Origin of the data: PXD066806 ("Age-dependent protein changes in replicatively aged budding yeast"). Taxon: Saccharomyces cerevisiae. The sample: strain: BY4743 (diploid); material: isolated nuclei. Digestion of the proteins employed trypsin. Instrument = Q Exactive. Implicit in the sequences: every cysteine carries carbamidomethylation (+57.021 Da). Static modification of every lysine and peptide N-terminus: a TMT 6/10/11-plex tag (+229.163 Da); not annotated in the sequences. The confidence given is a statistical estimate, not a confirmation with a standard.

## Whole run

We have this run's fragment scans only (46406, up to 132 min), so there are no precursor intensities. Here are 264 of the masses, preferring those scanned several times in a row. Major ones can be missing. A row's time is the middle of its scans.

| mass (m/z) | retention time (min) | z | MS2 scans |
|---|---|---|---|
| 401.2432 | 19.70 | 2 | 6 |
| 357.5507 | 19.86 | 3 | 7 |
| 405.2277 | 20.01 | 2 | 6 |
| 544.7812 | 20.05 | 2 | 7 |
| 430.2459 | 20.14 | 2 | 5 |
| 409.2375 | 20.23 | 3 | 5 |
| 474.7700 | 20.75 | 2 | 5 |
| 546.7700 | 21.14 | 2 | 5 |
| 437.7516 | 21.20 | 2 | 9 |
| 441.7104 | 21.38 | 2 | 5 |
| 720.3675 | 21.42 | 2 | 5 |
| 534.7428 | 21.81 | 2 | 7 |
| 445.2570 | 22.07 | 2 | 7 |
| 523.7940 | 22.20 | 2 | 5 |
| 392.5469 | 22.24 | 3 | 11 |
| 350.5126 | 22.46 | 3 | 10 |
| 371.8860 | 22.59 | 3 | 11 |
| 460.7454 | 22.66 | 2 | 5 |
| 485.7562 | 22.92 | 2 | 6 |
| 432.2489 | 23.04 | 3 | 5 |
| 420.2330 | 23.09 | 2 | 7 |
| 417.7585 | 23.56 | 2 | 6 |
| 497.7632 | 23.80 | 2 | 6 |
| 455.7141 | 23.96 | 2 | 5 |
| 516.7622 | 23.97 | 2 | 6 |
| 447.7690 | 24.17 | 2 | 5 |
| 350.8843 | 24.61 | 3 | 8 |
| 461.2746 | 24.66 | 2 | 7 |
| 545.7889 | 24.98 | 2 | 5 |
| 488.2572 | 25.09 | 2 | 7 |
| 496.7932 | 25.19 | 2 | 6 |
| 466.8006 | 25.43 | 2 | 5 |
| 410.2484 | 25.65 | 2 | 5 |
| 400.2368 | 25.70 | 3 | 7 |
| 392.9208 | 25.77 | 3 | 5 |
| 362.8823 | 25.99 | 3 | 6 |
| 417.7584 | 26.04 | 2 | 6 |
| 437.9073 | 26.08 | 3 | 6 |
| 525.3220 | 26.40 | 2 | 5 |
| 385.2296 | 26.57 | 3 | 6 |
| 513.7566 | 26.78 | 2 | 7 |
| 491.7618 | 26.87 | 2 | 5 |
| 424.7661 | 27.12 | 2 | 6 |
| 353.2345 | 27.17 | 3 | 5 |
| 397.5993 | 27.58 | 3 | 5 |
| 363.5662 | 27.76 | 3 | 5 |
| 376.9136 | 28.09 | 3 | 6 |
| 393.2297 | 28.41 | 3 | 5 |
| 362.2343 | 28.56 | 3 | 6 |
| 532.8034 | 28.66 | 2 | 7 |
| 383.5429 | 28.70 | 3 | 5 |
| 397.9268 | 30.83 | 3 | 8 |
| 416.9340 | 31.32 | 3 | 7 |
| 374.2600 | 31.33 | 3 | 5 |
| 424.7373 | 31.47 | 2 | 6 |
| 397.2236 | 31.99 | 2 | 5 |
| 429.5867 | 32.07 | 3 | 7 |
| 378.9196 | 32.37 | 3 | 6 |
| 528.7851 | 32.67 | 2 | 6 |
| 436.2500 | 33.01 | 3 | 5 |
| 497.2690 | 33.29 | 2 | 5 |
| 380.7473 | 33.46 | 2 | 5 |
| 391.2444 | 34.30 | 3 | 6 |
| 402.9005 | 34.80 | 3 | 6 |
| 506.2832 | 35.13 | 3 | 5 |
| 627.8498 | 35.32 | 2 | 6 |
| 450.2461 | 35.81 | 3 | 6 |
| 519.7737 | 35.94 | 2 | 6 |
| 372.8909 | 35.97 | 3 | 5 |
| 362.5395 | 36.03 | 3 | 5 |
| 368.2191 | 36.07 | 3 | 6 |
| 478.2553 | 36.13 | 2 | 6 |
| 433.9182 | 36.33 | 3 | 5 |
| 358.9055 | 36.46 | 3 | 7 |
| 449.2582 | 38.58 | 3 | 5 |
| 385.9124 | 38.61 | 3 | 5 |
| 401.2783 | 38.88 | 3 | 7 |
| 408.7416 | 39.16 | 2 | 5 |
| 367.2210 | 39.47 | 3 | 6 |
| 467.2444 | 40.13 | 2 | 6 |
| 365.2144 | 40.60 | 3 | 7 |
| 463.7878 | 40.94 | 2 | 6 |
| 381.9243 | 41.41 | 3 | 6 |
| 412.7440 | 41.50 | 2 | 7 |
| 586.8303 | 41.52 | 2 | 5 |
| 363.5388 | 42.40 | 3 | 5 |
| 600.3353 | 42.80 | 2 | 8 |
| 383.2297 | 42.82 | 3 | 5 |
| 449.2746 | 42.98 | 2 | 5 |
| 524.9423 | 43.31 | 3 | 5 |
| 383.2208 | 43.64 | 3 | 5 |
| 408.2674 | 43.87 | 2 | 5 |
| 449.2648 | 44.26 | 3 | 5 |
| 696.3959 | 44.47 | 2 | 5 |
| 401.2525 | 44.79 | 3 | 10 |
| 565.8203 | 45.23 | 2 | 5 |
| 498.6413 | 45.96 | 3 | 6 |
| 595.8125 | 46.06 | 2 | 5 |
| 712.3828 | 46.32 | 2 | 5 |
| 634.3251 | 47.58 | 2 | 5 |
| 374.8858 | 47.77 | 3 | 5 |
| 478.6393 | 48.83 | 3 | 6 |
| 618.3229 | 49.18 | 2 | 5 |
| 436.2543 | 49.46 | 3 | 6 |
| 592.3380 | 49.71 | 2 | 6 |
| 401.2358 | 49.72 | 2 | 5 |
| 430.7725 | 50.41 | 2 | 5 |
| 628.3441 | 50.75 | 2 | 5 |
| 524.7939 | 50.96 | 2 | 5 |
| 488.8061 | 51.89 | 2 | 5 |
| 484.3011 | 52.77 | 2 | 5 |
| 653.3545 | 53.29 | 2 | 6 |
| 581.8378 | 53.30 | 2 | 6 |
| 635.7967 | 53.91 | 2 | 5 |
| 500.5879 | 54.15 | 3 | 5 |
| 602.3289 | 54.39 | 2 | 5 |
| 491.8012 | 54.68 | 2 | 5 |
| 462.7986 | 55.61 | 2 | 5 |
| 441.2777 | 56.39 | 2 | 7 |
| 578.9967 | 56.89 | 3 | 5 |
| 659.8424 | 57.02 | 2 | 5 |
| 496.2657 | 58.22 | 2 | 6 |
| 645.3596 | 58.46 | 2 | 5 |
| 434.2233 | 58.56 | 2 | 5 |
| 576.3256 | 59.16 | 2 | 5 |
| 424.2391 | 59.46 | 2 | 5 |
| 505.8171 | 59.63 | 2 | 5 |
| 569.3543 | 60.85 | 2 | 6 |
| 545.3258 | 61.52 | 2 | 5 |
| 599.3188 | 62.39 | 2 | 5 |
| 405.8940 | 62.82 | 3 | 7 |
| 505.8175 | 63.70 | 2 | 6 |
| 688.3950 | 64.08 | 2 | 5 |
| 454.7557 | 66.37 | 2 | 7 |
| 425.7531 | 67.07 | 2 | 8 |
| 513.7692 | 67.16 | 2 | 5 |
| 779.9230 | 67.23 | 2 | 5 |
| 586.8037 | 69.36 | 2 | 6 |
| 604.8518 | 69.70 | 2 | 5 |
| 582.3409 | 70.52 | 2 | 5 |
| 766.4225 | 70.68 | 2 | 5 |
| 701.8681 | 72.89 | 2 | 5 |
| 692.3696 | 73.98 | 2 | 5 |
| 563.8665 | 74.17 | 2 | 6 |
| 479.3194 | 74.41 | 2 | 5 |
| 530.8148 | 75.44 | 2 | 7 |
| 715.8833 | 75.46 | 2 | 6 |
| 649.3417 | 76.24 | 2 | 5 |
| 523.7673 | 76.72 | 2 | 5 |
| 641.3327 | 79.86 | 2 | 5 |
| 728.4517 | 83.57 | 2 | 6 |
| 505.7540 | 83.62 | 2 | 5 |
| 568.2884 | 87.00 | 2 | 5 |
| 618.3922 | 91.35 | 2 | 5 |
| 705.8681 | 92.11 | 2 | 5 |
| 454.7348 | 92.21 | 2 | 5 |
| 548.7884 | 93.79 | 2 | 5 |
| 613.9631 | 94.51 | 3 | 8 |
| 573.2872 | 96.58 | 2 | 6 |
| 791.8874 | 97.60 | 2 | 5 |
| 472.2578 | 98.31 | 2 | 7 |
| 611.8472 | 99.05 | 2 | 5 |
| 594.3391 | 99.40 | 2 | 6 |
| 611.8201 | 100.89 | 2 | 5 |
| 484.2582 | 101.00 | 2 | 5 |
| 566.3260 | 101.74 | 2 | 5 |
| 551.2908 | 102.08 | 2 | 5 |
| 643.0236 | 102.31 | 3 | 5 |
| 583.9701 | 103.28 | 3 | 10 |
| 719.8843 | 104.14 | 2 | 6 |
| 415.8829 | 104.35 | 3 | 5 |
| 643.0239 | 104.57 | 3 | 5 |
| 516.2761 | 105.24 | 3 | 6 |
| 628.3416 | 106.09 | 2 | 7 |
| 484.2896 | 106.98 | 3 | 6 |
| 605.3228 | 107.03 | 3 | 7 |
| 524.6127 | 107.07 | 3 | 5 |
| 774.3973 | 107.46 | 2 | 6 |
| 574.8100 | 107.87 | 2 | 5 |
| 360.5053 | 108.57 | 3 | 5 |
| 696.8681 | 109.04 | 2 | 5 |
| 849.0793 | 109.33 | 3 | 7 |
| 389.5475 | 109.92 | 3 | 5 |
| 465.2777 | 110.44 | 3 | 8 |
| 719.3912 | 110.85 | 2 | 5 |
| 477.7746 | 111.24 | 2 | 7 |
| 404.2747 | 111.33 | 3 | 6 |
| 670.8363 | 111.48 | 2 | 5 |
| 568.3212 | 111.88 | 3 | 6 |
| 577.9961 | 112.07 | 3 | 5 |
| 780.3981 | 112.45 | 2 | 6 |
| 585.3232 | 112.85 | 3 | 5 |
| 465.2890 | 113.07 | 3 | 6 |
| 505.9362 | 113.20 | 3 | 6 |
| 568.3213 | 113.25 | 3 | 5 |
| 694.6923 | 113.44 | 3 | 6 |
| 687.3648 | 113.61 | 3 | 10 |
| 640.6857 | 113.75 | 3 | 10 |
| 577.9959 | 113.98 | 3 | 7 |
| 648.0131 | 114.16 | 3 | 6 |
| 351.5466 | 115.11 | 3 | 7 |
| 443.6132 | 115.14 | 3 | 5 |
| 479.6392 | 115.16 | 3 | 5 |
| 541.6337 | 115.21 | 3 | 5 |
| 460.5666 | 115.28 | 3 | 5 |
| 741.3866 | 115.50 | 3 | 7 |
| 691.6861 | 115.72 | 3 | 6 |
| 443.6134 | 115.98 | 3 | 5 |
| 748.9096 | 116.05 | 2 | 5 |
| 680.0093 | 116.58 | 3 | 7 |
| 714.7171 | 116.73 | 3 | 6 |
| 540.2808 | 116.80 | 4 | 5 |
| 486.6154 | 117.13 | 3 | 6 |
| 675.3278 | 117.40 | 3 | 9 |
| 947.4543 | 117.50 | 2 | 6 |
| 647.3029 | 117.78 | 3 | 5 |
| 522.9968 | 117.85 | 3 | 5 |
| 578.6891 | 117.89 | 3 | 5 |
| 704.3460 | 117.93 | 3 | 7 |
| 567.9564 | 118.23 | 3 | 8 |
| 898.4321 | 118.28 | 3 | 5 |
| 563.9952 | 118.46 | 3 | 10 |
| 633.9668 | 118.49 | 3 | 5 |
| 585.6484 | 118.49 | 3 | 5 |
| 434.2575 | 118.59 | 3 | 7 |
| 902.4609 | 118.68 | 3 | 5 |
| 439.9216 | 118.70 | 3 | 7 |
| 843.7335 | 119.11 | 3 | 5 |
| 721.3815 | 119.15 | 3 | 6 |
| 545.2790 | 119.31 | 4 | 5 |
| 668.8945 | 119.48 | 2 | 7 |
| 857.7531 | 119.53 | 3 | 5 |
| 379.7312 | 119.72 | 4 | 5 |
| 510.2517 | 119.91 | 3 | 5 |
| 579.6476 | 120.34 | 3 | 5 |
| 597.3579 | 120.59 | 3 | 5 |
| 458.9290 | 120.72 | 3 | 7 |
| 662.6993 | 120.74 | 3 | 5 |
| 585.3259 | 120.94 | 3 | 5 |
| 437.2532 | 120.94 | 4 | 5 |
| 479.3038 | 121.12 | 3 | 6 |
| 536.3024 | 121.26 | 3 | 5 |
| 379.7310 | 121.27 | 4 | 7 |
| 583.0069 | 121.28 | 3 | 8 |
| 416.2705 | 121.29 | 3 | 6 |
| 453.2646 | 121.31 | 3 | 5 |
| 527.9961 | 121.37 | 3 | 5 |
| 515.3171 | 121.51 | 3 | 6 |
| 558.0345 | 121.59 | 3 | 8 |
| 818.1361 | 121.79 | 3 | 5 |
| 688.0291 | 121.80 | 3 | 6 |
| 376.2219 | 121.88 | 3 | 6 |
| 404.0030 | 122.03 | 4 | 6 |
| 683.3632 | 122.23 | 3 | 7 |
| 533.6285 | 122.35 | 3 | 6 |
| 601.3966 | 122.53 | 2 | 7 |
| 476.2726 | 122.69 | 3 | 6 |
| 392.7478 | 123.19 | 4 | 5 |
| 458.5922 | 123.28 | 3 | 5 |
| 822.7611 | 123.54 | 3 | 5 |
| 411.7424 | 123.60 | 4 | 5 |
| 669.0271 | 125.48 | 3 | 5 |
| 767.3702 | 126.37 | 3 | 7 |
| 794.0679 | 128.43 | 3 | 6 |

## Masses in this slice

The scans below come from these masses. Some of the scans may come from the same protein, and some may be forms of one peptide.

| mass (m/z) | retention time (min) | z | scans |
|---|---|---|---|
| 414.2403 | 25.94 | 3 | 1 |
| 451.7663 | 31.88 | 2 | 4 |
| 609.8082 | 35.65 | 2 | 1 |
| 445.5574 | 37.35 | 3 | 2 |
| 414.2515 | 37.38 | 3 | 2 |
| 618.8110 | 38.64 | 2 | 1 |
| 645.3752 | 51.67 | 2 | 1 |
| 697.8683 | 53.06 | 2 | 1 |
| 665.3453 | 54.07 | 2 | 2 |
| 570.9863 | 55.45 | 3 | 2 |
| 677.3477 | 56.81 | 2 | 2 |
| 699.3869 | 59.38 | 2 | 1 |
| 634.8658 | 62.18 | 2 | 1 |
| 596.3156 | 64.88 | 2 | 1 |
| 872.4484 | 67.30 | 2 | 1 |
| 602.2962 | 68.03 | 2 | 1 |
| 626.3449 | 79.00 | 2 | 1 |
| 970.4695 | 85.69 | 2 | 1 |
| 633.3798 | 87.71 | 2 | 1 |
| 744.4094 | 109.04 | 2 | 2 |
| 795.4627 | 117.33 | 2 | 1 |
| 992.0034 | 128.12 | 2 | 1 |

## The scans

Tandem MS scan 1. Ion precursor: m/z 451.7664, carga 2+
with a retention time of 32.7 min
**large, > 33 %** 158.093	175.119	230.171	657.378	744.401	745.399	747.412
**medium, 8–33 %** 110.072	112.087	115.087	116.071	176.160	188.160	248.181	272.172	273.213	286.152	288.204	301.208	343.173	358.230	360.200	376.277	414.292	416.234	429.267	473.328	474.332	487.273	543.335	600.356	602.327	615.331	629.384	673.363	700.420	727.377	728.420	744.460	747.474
Suggested sequence: ALEGGAR
Posterior probability: 0.98
Next best: none
Protein: Homocitrate synthase, cytosolic isozyme (LYS20, P48570) (or a close relative)
Fragment matches:
y1 +R	175.119
y4 +GGA	360.200
y6 +LE	602.327
b1 +A	301.208
b2 +L	414.292
b3 +E	543.335
b4 +G	600.356
b5 +G	657.378
b6 +A	728.420
y1-17	158.093
y3-17	286.152
y4-17	343.173
a1	273.213
a5	629.384
a6	700.420
immonium R-17	112.087
whole tag	230.171

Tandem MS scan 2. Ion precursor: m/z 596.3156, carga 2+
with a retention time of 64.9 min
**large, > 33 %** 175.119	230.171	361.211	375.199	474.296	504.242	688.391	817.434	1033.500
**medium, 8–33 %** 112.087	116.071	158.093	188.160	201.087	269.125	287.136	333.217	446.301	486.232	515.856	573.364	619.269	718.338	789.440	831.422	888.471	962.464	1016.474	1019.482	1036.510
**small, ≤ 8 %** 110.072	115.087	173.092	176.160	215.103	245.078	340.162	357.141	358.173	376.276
Suggested sequence: MIVDEAER
Posterior probability: 0.99
Next best: none
Protein: T-complex protein 1 subunit epsilon (CCT5, P40413)
Fragment matches:
y1 +R	175.119
y3 +AE	375.199
y4 +E	504.242
y5 +D	619.269
y6 +V	718.338
y7 +I	831.422
b1 +M	361.211
b2 +I	474.296
b3 +V	573.364
b4 +D	688.391
b5 +E	817.434
b6 +A	888.471
y1-17	158.093
y2-17	287.136
y3-17	358.173
y4-18	486.232
a1	333.217
a2	446.301
a5	789.440
internal EA-28	173.092
internal EA	201.087
internal VD	215.103
internal DE	245.078
immonium R-17	112.087
whole tag	230.171

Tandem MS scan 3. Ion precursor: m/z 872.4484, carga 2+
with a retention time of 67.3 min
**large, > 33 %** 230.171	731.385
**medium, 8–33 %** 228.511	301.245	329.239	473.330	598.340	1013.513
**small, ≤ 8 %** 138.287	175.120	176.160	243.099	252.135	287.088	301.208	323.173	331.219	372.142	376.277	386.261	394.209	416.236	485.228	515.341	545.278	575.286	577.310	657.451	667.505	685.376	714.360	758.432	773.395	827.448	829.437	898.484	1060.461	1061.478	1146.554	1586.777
Suggested sequence: VGPDSAAADPGPAAYR
Posterior probability: 0.99
Next best: none
Protein: 5-oxoprolinase (OXP1, P28273)
Fragment matches:
y1 +R	175.120
y5	577.310
y7 +PG	731.385
y12	1146.554
b1 +V	329.239
b2 +G	386.261
b4 +PD	598.340
b5 +S	685.376
b7 +AA	827.448
b8 +A	898.484
b9 +D	1013.513
y7-17	714.360
a1	301.245
internal PGP	252.135
internal PGPA	323.173
internal PGPAA	394.209
whole tag	230.171

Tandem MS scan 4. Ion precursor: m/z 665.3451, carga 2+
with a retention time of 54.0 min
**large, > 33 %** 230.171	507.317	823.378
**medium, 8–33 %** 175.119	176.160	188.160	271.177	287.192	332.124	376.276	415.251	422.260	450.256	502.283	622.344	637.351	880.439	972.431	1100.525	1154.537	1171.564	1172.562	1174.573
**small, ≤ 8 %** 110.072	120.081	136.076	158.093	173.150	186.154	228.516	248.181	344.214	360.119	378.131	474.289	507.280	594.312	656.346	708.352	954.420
Suggested sequence: GYGSNDMK
Posterior probability: 0.99
Next best: none
Protein: T-complex protein 1 subunit epsilon (CCT5, P40413)
Fragment matches:
y1 +K	376.276
y2 +M	507.317
y3 +D	622.344
y6 +GSN	880.439
b1 +G	287.192
b2 +Y	450.256
b3 +G	507.280
b4 +S	594.312
b5 +N	708.352
b6 +D	823.378
b7 +M	954.420
a2	422.260
precursor-18^2	656.346
immonium Y	136.076
whole tag	230.171

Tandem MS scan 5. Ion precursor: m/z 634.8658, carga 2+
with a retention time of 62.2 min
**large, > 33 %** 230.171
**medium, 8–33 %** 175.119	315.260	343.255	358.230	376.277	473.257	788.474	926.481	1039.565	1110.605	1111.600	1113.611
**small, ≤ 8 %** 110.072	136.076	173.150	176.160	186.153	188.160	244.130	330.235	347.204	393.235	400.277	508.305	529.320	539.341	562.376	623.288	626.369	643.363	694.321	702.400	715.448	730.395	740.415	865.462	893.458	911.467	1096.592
Suggested sequence: LGENSYK
Posterior probability: 0.98
Next best: none
Protein: ER membrane protein complex subunit 2 (EMC2, P47133)
Fragment matches:
y1 +K	376.277
y2 +Y	539.341
y3 +S	626.369
y4 +N	740.415
y6 +GE	926.481
b1 +L	343.255
b2 +G	400.277
b3 +E	529.320
b4 +N	643.363
b5 +S	730.395
b6 +Y	893.458
a1	315.260
a5	702.400
a6	865.462
immonium Y	136.076
whole tag	230.171

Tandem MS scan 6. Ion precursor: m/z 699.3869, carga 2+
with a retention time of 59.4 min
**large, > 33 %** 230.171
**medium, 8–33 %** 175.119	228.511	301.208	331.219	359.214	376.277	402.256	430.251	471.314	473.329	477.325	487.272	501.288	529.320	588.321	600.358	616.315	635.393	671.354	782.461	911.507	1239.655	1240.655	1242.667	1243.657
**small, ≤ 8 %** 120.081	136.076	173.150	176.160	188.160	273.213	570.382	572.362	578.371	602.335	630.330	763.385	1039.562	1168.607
Suggested sequence: EQEFGTTK
Posterior probability: 0.99
Next best: none
Protein: T-complex protein 1 subunit epsilon (CCT5, P40413)
Fragment matches:
y1 +K	376.277
y2 +T	477.325
y3 +T	578.371
y4 +G	635.393
y5 +F	782.461
y6 +E	911.507
y7 +Q	1039.562
b1 +E	359.214
b2 +Q	487.272
b3 +E	616.315
b4 +F	763.385
a1	331.219
a3	588.321
immonium F	120.081
whole tag	230.171

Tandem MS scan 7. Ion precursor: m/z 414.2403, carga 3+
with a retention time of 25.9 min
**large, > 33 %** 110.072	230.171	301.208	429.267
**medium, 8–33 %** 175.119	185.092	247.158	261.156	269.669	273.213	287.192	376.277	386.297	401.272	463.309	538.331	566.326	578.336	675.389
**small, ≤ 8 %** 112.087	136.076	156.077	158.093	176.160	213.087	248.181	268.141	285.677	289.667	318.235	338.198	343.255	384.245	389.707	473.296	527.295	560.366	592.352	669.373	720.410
Suggested sequence: GPHGASEK
Posterior probability: 0.95
Next best: none
Protein: Protein SIS1 (SIS1, P25294)
Fragment matches:
y1 +K	376.277
y3 +SE	592.352
y5 +GA	720.410
b1 +G	287.192
b2 +P	384.245
b3^2 +H	261.156
b4^2 +G	289.667
immonium H	110.072
whole tag	230.171

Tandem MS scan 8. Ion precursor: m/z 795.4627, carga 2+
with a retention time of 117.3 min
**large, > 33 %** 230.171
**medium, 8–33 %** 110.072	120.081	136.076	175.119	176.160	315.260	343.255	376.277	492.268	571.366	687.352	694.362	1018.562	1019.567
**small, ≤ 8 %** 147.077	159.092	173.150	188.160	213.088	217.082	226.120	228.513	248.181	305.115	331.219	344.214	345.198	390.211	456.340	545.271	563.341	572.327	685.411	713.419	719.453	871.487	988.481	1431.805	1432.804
Suggested sequence: NIDDVDSIIK
Posterior probability: 0.80
Next best: IIDPSDLTEK via the M+1 peak - 0.10
The fragments do not clearly separate these candidates.
Protein: Homocitrate synthase, cytosolic isozyme (LYS20, P48570) (or a close relative), if the peptide is right
Fragment matches (first sequence):
y1 +K	376.277
b1 +N	344.214
b3 +ID	572.327
b4 +D	687.352
b7 +VDS	988.481
whole tag	230.171

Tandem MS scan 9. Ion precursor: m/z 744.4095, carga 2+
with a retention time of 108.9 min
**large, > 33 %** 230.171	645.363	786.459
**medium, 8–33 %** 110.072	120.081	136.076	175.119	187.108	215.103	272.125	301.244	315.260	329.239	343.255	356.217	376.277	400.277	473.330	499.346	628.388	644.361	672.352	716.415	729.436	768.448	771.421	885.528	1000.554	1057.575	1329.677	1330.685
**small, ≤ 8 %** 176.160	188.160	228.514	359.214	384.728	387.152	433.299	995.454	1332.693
Suggested sequence: VAVETGVDGVDVV
Posterior probability: 0.99
Next best: none
Protein: Homocitrate synthase, cytosolic isozyme (LYS20, P48570) (or a close relative)
Fragment matches:
b1 +V	329.239
b2 +A	400.277
b3 +V	499.346
b4 +E	628.388
b5 +T	729.436
b6 +G	786.459
b7 +V	885.528
b8 +D	1000.554
b9 +G	1057.575
b6-18	768.448
a1	301.244
internal GVD	272.125
internal DGVD	387.152
whole tag	230.171

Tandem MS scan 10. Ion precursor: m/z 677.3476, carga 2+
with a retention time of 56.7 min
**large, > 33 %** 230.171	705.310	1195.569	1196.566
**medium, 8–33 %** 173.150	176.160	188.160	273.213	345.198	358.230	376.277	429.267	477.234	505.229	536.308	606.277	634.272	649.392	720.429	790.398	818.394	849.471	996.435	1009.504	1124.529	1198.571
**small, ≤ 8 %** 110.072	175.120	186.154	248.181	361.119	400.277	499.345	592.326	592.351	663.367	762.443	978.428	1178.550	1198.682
Suggested sequence: DCEAICK
Posterior probability: 0.99
Next best: none
Protein: Homocitrate synthase, cytosolic isozyme (LYS20, P48570) (or a close relative)
Fragment matches:
y1 +K	376.277
y2 +C	536.308
y3 +I	649.392
y4 +A	720.429
y5 +E	849.471
y6 +C	1009.504
b1 +D	345.198
b2 +C	505.229
b3 +E	634.272
b4 +A	705.310
b5 +I	818.394
b6 +C	978.428
a2	477.234
a3	606.277
a5	790.398
internal CEA	361.119
whole tag	230.171

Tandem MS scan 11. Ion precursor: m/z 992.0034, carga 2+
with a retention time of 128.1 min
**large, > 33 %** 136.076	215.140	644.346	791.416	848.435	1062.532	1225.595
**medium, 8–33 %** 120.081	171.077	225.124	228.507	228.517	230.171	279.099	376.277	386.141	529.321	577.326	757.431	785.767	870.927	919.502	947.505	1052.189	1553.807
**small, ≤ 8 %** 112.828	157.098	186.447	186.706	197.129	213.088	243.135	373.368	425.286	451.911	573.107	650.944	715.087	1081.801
Suggested sequence: ALDDFGVDYIELTSPV
Posterior probability: 0.99
Next best: none
Protein: Homocitrate synthase, cytosolic isozyme (LYS20, P48570) (or a close relative)
Fragment matches:
y2 +PV	215.140
b3 +ALD	529.321
b4 +D	644.346
b5 +F	791.416
b6 +G	848.435
b7 +V	947.505
b8 +D	1062.532
b9 +Y	1225.595
y2-18	197.129
internal GV	157.098
internal IE-18	225.124
internal IE	243.135
internal DY	279.099
immonium F	120.081
immonium Y	136.076
whole tag	230.171

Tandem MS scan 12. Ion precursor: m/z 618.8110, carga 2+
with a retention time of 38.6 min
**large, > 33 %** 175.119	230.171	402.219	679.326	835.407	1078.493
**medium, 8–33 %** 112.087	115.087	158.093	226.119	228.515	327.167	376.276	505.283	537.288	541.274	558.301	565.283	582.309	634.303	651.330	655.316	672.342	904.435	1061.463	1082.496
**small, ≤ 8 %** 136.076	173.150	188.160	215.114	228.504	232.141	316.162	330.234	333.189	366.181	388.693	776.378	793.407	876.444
Suggested sequence: GDYNPQTGR
Posterior probability: 0.99
Next best: none
Protein: Protein SIS1 (SIS1, P25294)
Fragment matches:
y1 +R	175.119
y2 +G	232.141
y3 +T	333.189
y5 +PQ	558.301
y6 +N	672.342
y7 +Y	835.407
b2 +GD	402.219
b3 +Y	565.283
b4 +N	679.326
b5 +P	776.378
b6 +Q	904.435
y1-17	158.093
y2-17	215.114
y3-17	316.162
y5-17	541.274
y6-17	655.316
a3	537.288
a4	651.330
a6	876.444
internal PQ	226.119
internal PQT	327.167
immonium R-17	112.087
immonium Y	136.076
whole tag	230.171

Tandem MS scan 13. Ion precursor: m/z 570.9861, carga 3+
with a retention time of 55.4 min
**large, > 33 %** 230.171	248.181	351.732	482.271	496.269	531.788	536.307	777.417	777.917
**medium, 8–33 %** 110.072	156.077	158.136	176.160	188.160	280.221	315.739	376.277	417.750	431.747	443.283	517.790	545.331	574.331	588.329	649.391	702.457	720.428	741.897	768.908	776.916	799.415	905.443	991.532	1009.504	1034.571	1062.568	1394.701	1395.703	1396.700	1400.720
Compared with scan 10, the neutral mass is about 357.26 Da heavier. Shared peaks include scan 10's y1, y2, y3, y4 and y6. Moved by the same mass: scan 10's b1 to 702.457 (b2 here), b3 to 991.532 (b4 here), b4 to 1062.568 (b5 here).
Suggested sequence: KDCEAICK
Posterior probability: 0.99
Next best: none
Protein: Homocitrate synthase, cytosolic isozyme (LYS20, P48570) (or a close relative)
Fragment matches:
y1 +K	376.277
y2 +C	536.307
y3 +I	649.391
y4 +A	720.428
y6 +CE	1009.504
b2 +KD	702.457
b2^2	351.732
b3^2 +C	431.747
b4 +E	991.532
b4^2	496.269
b5 +A	1062.568
b5^2	531.788
b6^2 +I	588.329
a5	1034.571
whole tag	230.171

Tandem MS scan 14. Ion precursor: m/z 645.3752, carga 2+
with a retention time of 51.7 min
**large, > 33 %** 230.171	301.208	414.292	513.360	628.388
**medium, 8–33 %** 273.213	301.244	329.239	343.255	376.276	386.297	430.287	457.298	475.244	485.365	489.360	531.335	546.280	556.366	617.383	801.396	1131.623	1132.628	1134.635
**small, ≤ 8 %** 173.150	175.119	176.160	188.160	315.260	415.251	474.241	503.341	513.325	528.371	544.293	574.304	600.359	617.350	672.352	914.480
Suggested sequence: ANEQELK
Posterior probability: 0.99
Next best: none
Protein: Protein SIS1 (SIS1, P25294)
Fragment matches:
y1 +K	376.276
y2 +L	489.360
b1 +A	301.208
b2 +N	415.251
b3 +E	544.293
b4 +Q	672.352
b5 +E	801.396
b6 +L	914.480
a1	273.213
whole tag	230.171

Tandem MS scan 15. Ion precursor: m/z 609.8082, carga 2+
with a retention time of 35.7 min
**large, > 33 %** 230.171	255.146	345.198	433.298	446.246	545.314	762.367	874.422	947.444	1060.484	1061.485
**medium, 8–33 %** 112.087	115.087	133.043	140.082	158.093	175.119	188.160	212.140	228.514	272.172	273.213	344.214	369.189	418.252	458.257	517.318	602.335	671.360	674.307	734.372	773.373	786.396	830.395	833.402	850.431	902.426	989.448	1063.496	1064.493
Suggested sequence: DTVGCANPR
Posterior probability: 0.99
Next best: none
Protein: Homocitrate synthase, cytosolic isozyme (LYS20, P48570) (or a close relative)
Fragment matches:
y1 +R	175.119
y2 +P	272.172
y6	674.307
y7 +V	773.373
y8 +T	874.422
b1 +D	345.198
b2 +T	446.246
b3 +V	545.314
b4 +G	602.335
b5 +C	762.367
b6 +A	833.402
b7 +N	947.444
y1-17	158.093
y2-17	255.146
y3-17	369.189
a2	418.252
a3	517.318
a5	734.372
immonium R-17	112.087
immonium C(cam)	133.043
whole tag	230.171

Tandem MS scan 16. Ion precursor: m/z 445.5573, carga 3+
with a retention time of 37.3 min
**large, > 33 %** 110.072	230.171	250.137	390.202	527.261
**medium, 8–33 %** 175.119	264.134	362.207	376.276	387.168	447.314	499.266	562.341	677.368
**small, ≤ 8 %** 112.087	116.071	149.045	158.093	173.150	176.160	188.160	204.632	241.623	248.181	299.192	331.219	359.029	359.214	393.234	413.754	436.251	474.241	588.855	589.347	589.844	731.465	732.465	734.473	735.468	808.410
Suggested sequence: CHMDDAK
Posterior probability: 0.99
Next best: none
Protein: Homocitrate synthase, cytosolic isozyme (LYS20, P48570)
Fragment matches:
y1 +K	376.276
y2 +A	447.314
y3 +D	562.341
y4 +D	677.368
y5 +M	808.410
b1 +C	390.202
b2 +H	527.261
b2^2	264.134
b4^2 +MD	387.168
a1	362.207
a2	499.266
immonium H	110.072
whole tag	230.171

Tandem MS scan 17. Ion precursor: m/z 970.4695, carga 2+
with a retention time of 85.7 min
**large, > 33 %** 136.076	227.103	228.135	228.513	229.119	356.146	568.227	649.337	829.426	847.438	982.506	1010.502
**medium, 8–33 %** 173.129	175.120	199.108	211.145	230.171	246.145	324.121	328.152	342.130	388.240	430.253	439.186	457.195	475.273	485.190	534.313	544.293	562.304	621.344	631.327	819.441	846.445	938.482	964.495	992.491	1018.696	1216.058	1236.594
Suggested sequence: SASSSPTYPEEETVQV
Posterior probability: 0.99
Next best: none
Protein: Protein SIS1 (SIS1, P25294)
Fragment matches:
y2 +QV	246.145
b2 +SA	388.240
b3 +S	475.273
b4 +S	562.304
b5 +S	649.337
b7 +PT	847.438
b8 +Y	1010.502
b10 +PE	1236.594
y2-18	228.135
y2-17	229.119
b4-18	544.293
b5-18	631.327
b7-18	829.426
b8-18	992.491
a4	534.313
a5	621.344
a7	819.441
a8	982.506
internal PT	199.108
internal PE	227.103
internal PEE	356.146
internal PEEE	485.190
immonium Y	136.076
whole tag	230.171

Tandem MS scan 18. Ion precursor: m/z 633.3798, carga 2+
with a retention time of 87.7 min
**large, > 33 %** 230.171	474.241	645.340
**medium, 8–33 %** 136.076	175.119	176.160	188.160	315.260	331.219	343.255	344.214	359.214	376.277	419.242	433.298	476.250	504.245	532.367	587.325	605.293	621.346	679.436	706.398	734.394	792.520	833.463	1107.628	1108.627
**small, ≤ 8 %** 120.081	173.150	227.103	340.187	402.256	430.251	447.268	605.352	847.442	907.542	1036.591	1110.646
Suggested sequence: EDLFVGK
Posterior probability: 0.99
Next best: none
Protein: Protein SIS1 (SIS1, P25294)
Fragment matches:
y1 +K	376.277
y2 +G	433.298
y3 +V	532.367
y4 +F	679.436
y5 +L	792.520
y6 +D	907.542
b1 +E	359.214
b2 +D	474.241
b3 +L	587.325
b4 +F	734.394
b5 +V	833.463
a1	331.219
a4	706.398
immonium F	120.081
whole tag	230.171

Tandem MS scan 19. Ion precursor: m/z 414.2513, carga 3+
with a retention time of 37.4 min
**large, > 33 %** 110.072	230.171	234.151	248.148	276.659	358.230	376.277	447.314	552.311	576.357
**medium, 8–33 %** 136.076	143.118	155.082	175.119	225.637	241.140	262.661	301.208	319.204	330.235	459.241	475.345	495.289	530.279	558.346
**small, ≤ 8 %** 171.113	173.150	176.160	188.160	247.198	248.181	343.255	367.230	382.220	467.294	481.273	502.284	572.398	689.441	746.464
Suggested sequence: QHGLEAK
Posterior probability: 0.99
Next best: none
Protein: T-complex protein 1 subunit epsilon (CCT5, P40413)
Fragment matches:
y1 +K	376.277
y2 +A	447.314
y3 +E	576.357
y4 +L	689.441
y5 +G	746.464
b1 +Q	358.230
b2 +H	495.289
b2^2	248.148
b3 +G	552.311
b3^2	276.659
y3-18	558.346
a1	330.235
a2	467.294
internal GL-28	143.118
internal GL	171.113
immonium H	110.072
whole tag	230.171

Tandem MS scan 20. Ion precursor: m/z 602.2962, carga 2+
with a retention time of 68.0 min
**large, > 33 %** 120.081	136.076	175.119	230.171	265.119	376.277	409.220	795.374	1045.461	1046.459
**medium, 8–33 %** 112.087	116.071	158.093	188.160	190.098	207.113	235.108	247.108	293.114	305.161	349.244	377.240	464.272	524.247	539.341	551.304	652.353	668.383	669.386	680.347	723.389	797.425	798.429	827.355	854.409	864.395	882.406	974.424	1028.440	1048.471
Suggested sequence: FSSEDSFR
Posterior probability: 0.99
Next best: none
Protein: Homocitrate synthase, cytosolic isozyme (LYS20, P48570) (or a close relative)
Fragment matches:
y1 +R	175.119
y3 +SF	409.220
y4 +D	524.247
y7 +SSE	827.355
b1 +F	377.240
b2 +S	464.272
b3 +S	551.304
b4 +E	680.347
b5 +D	795.374
b6 +S	882.406
y1-17	158.093
y2-17	305.161
b6-18	864.395
a1	349.244
a4	652.353
a6	854.409
internal SF-28	207.113
internal SF	235.108
immonium R-17	112.087
immonium F	120.081
whole tag	230.171

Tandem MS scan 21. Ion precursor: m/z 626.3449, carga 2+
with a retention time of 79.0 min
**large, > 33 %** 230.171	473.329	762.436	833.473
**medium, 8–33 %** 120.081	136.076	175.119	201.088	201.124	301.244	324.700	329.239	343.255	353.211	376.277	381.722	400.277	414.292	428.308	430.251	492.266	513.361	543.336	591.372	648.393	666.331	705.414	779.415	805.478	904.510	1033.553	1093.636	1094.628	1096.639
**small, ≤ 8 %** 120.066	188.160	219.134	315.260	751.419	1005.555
Suggested sequence: VVYGGGAAEVT
Posterior probability: 0.99
Next best: none
Protein: T-complex protein 1 subunit epsilon (CCT5, P40413)
Fragment matches:
y1 +T	120.066
y2 +V	219.134
b1 +V	329.239
b2 +V	428.308
b3 +Y	591.372
b4 +G	648.393
b5 +G	705.414
b6 +G	762.436
b7 +A	833.473
b8 +A	904.510
b9 +E	1033.553
y2-18	201.124
a1	301.244
a7	805.478
a9	1005.555
internal AE	201.088
immonium Y	136.076
whole tag	230.171

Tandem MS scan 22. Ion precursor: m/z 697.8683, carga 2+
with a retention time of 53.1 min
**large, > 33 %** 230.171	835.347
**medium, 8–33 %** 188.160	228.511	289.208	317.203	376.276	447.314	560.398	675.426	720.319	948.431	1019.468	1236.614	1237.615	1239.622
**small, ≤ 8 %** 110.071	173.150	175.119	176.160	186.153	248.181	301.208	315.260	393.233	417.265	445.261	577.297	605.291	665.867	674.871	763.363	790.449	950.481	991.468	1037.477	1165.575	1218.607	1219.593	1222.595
Suggested sequence: SQCDDLAK
Posterior probability: 0.99
Next best: none
Protein: MAP-homologous protein 1 (MHP1, P43638)
Fragment matches:
y1 +K	376.276
y2 +A	447.314
y3 +L	560.398
y4 +D	675.426
y5 +D	790.449
y6 +C	950.481
b1 +S	317.203
b2 +Q	445.261
b3 +C	605.291
b4 +D	720.319
b5 +D	835.347
b6 +L	948.431
b7 +A	1019.468
a1	289.208
a2	417.265
a3	577.297
a7	991.468
whole tag	230.171

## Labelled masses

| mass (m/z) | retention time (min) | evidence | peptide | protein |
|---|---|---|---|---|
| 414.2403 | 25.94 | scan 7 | GPHGASEK | SIS1 |
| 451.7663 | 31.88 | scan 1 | ALEGGAR | LYS20 (or a close relative) |
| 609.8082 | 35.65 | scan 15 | DTVGCANPR | LYS20 (or a close relative) |
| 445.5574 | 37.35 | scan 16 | CHMDDAK | LYS20 |
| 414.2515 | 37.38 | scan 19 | QHGLEAK | CCT5 |
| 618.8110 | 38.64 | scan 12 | GDYNPQTGR | SIS1 |
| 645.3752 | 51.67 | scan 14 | ANEQELK | SIS1 |
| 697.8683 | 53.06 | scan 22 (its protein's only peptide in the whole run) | SQCDDLAK | MHP1 (rests on one peptide) |
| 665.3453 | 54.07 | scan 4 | GYGSNDMK | CCT5 |
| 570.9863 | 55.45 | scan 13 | KDCEAICK | LYS20 (or a close relative) |
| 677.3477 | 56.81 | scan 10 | DCEAICK | LYS20 (or a close relative) |
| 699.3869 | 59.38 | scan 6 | EQEFGTTK | CCT5 |
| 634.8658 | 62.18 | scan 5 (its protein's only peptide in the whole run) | LGENSYK | EMC2 (rests on one peptide) |
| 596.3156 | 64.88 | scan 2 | MIVDEAER | CCT5 |
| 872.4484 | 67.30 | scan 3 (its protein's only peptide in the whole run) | VGPDSAAADPGPAAYR | OXP1 (rests on one peptide) |
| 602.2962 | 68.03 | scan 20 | FSSEDSFR | LYS20 (or a close relative) |
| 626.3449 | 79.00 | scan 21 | VVYGGGAAEVT | CCT5 |
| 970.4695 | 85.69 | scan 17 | SASSSPTYPEEETVQV | SIS1 |
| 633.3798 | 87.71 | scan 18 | EDLFVGK | SIS1 |
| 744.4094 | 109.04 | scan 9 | VAVETGVDGVDVV | LYS20 (or a close relative) |
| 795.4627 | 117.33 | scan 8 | NIDDVDSIIK (uncertain) | LYS20 (or a close relative), if the peptide is right |
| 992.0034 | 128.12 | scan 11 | ALDDFGVDYIELTSPV | LYS20 (or a close relative) |

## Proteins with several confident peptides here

- Scans 1, 9, 10, 11, 13, 15, 16 and 20: 8 peptides of Homocitrate synthase, cytosolic isozyme (LYS20, P48570). These scans cover residues 52-67, 74-81, 94-113, 152-159, 184-192 and 227-233 of its 428 residues. 7 of the peptides could also come from a close relative. Scan 8 may belong here too.
- Scans 2, 4, 6, 19 and 21: 5 peptides of T-complex protein 1 subunit epsilon (CCT5, P40413). These scans cover residues 41-47, 382-389, 414-421, 439-449 and 516-523 of its 562 residues.
- Scans 7, 12, 14, 17 and 18: 5 peptides of Protein SIS1 (SIS1, P25294). These scans cover residues 17-23, 169-184, 191-197, 207-214 and 237-245 of its 352 residues.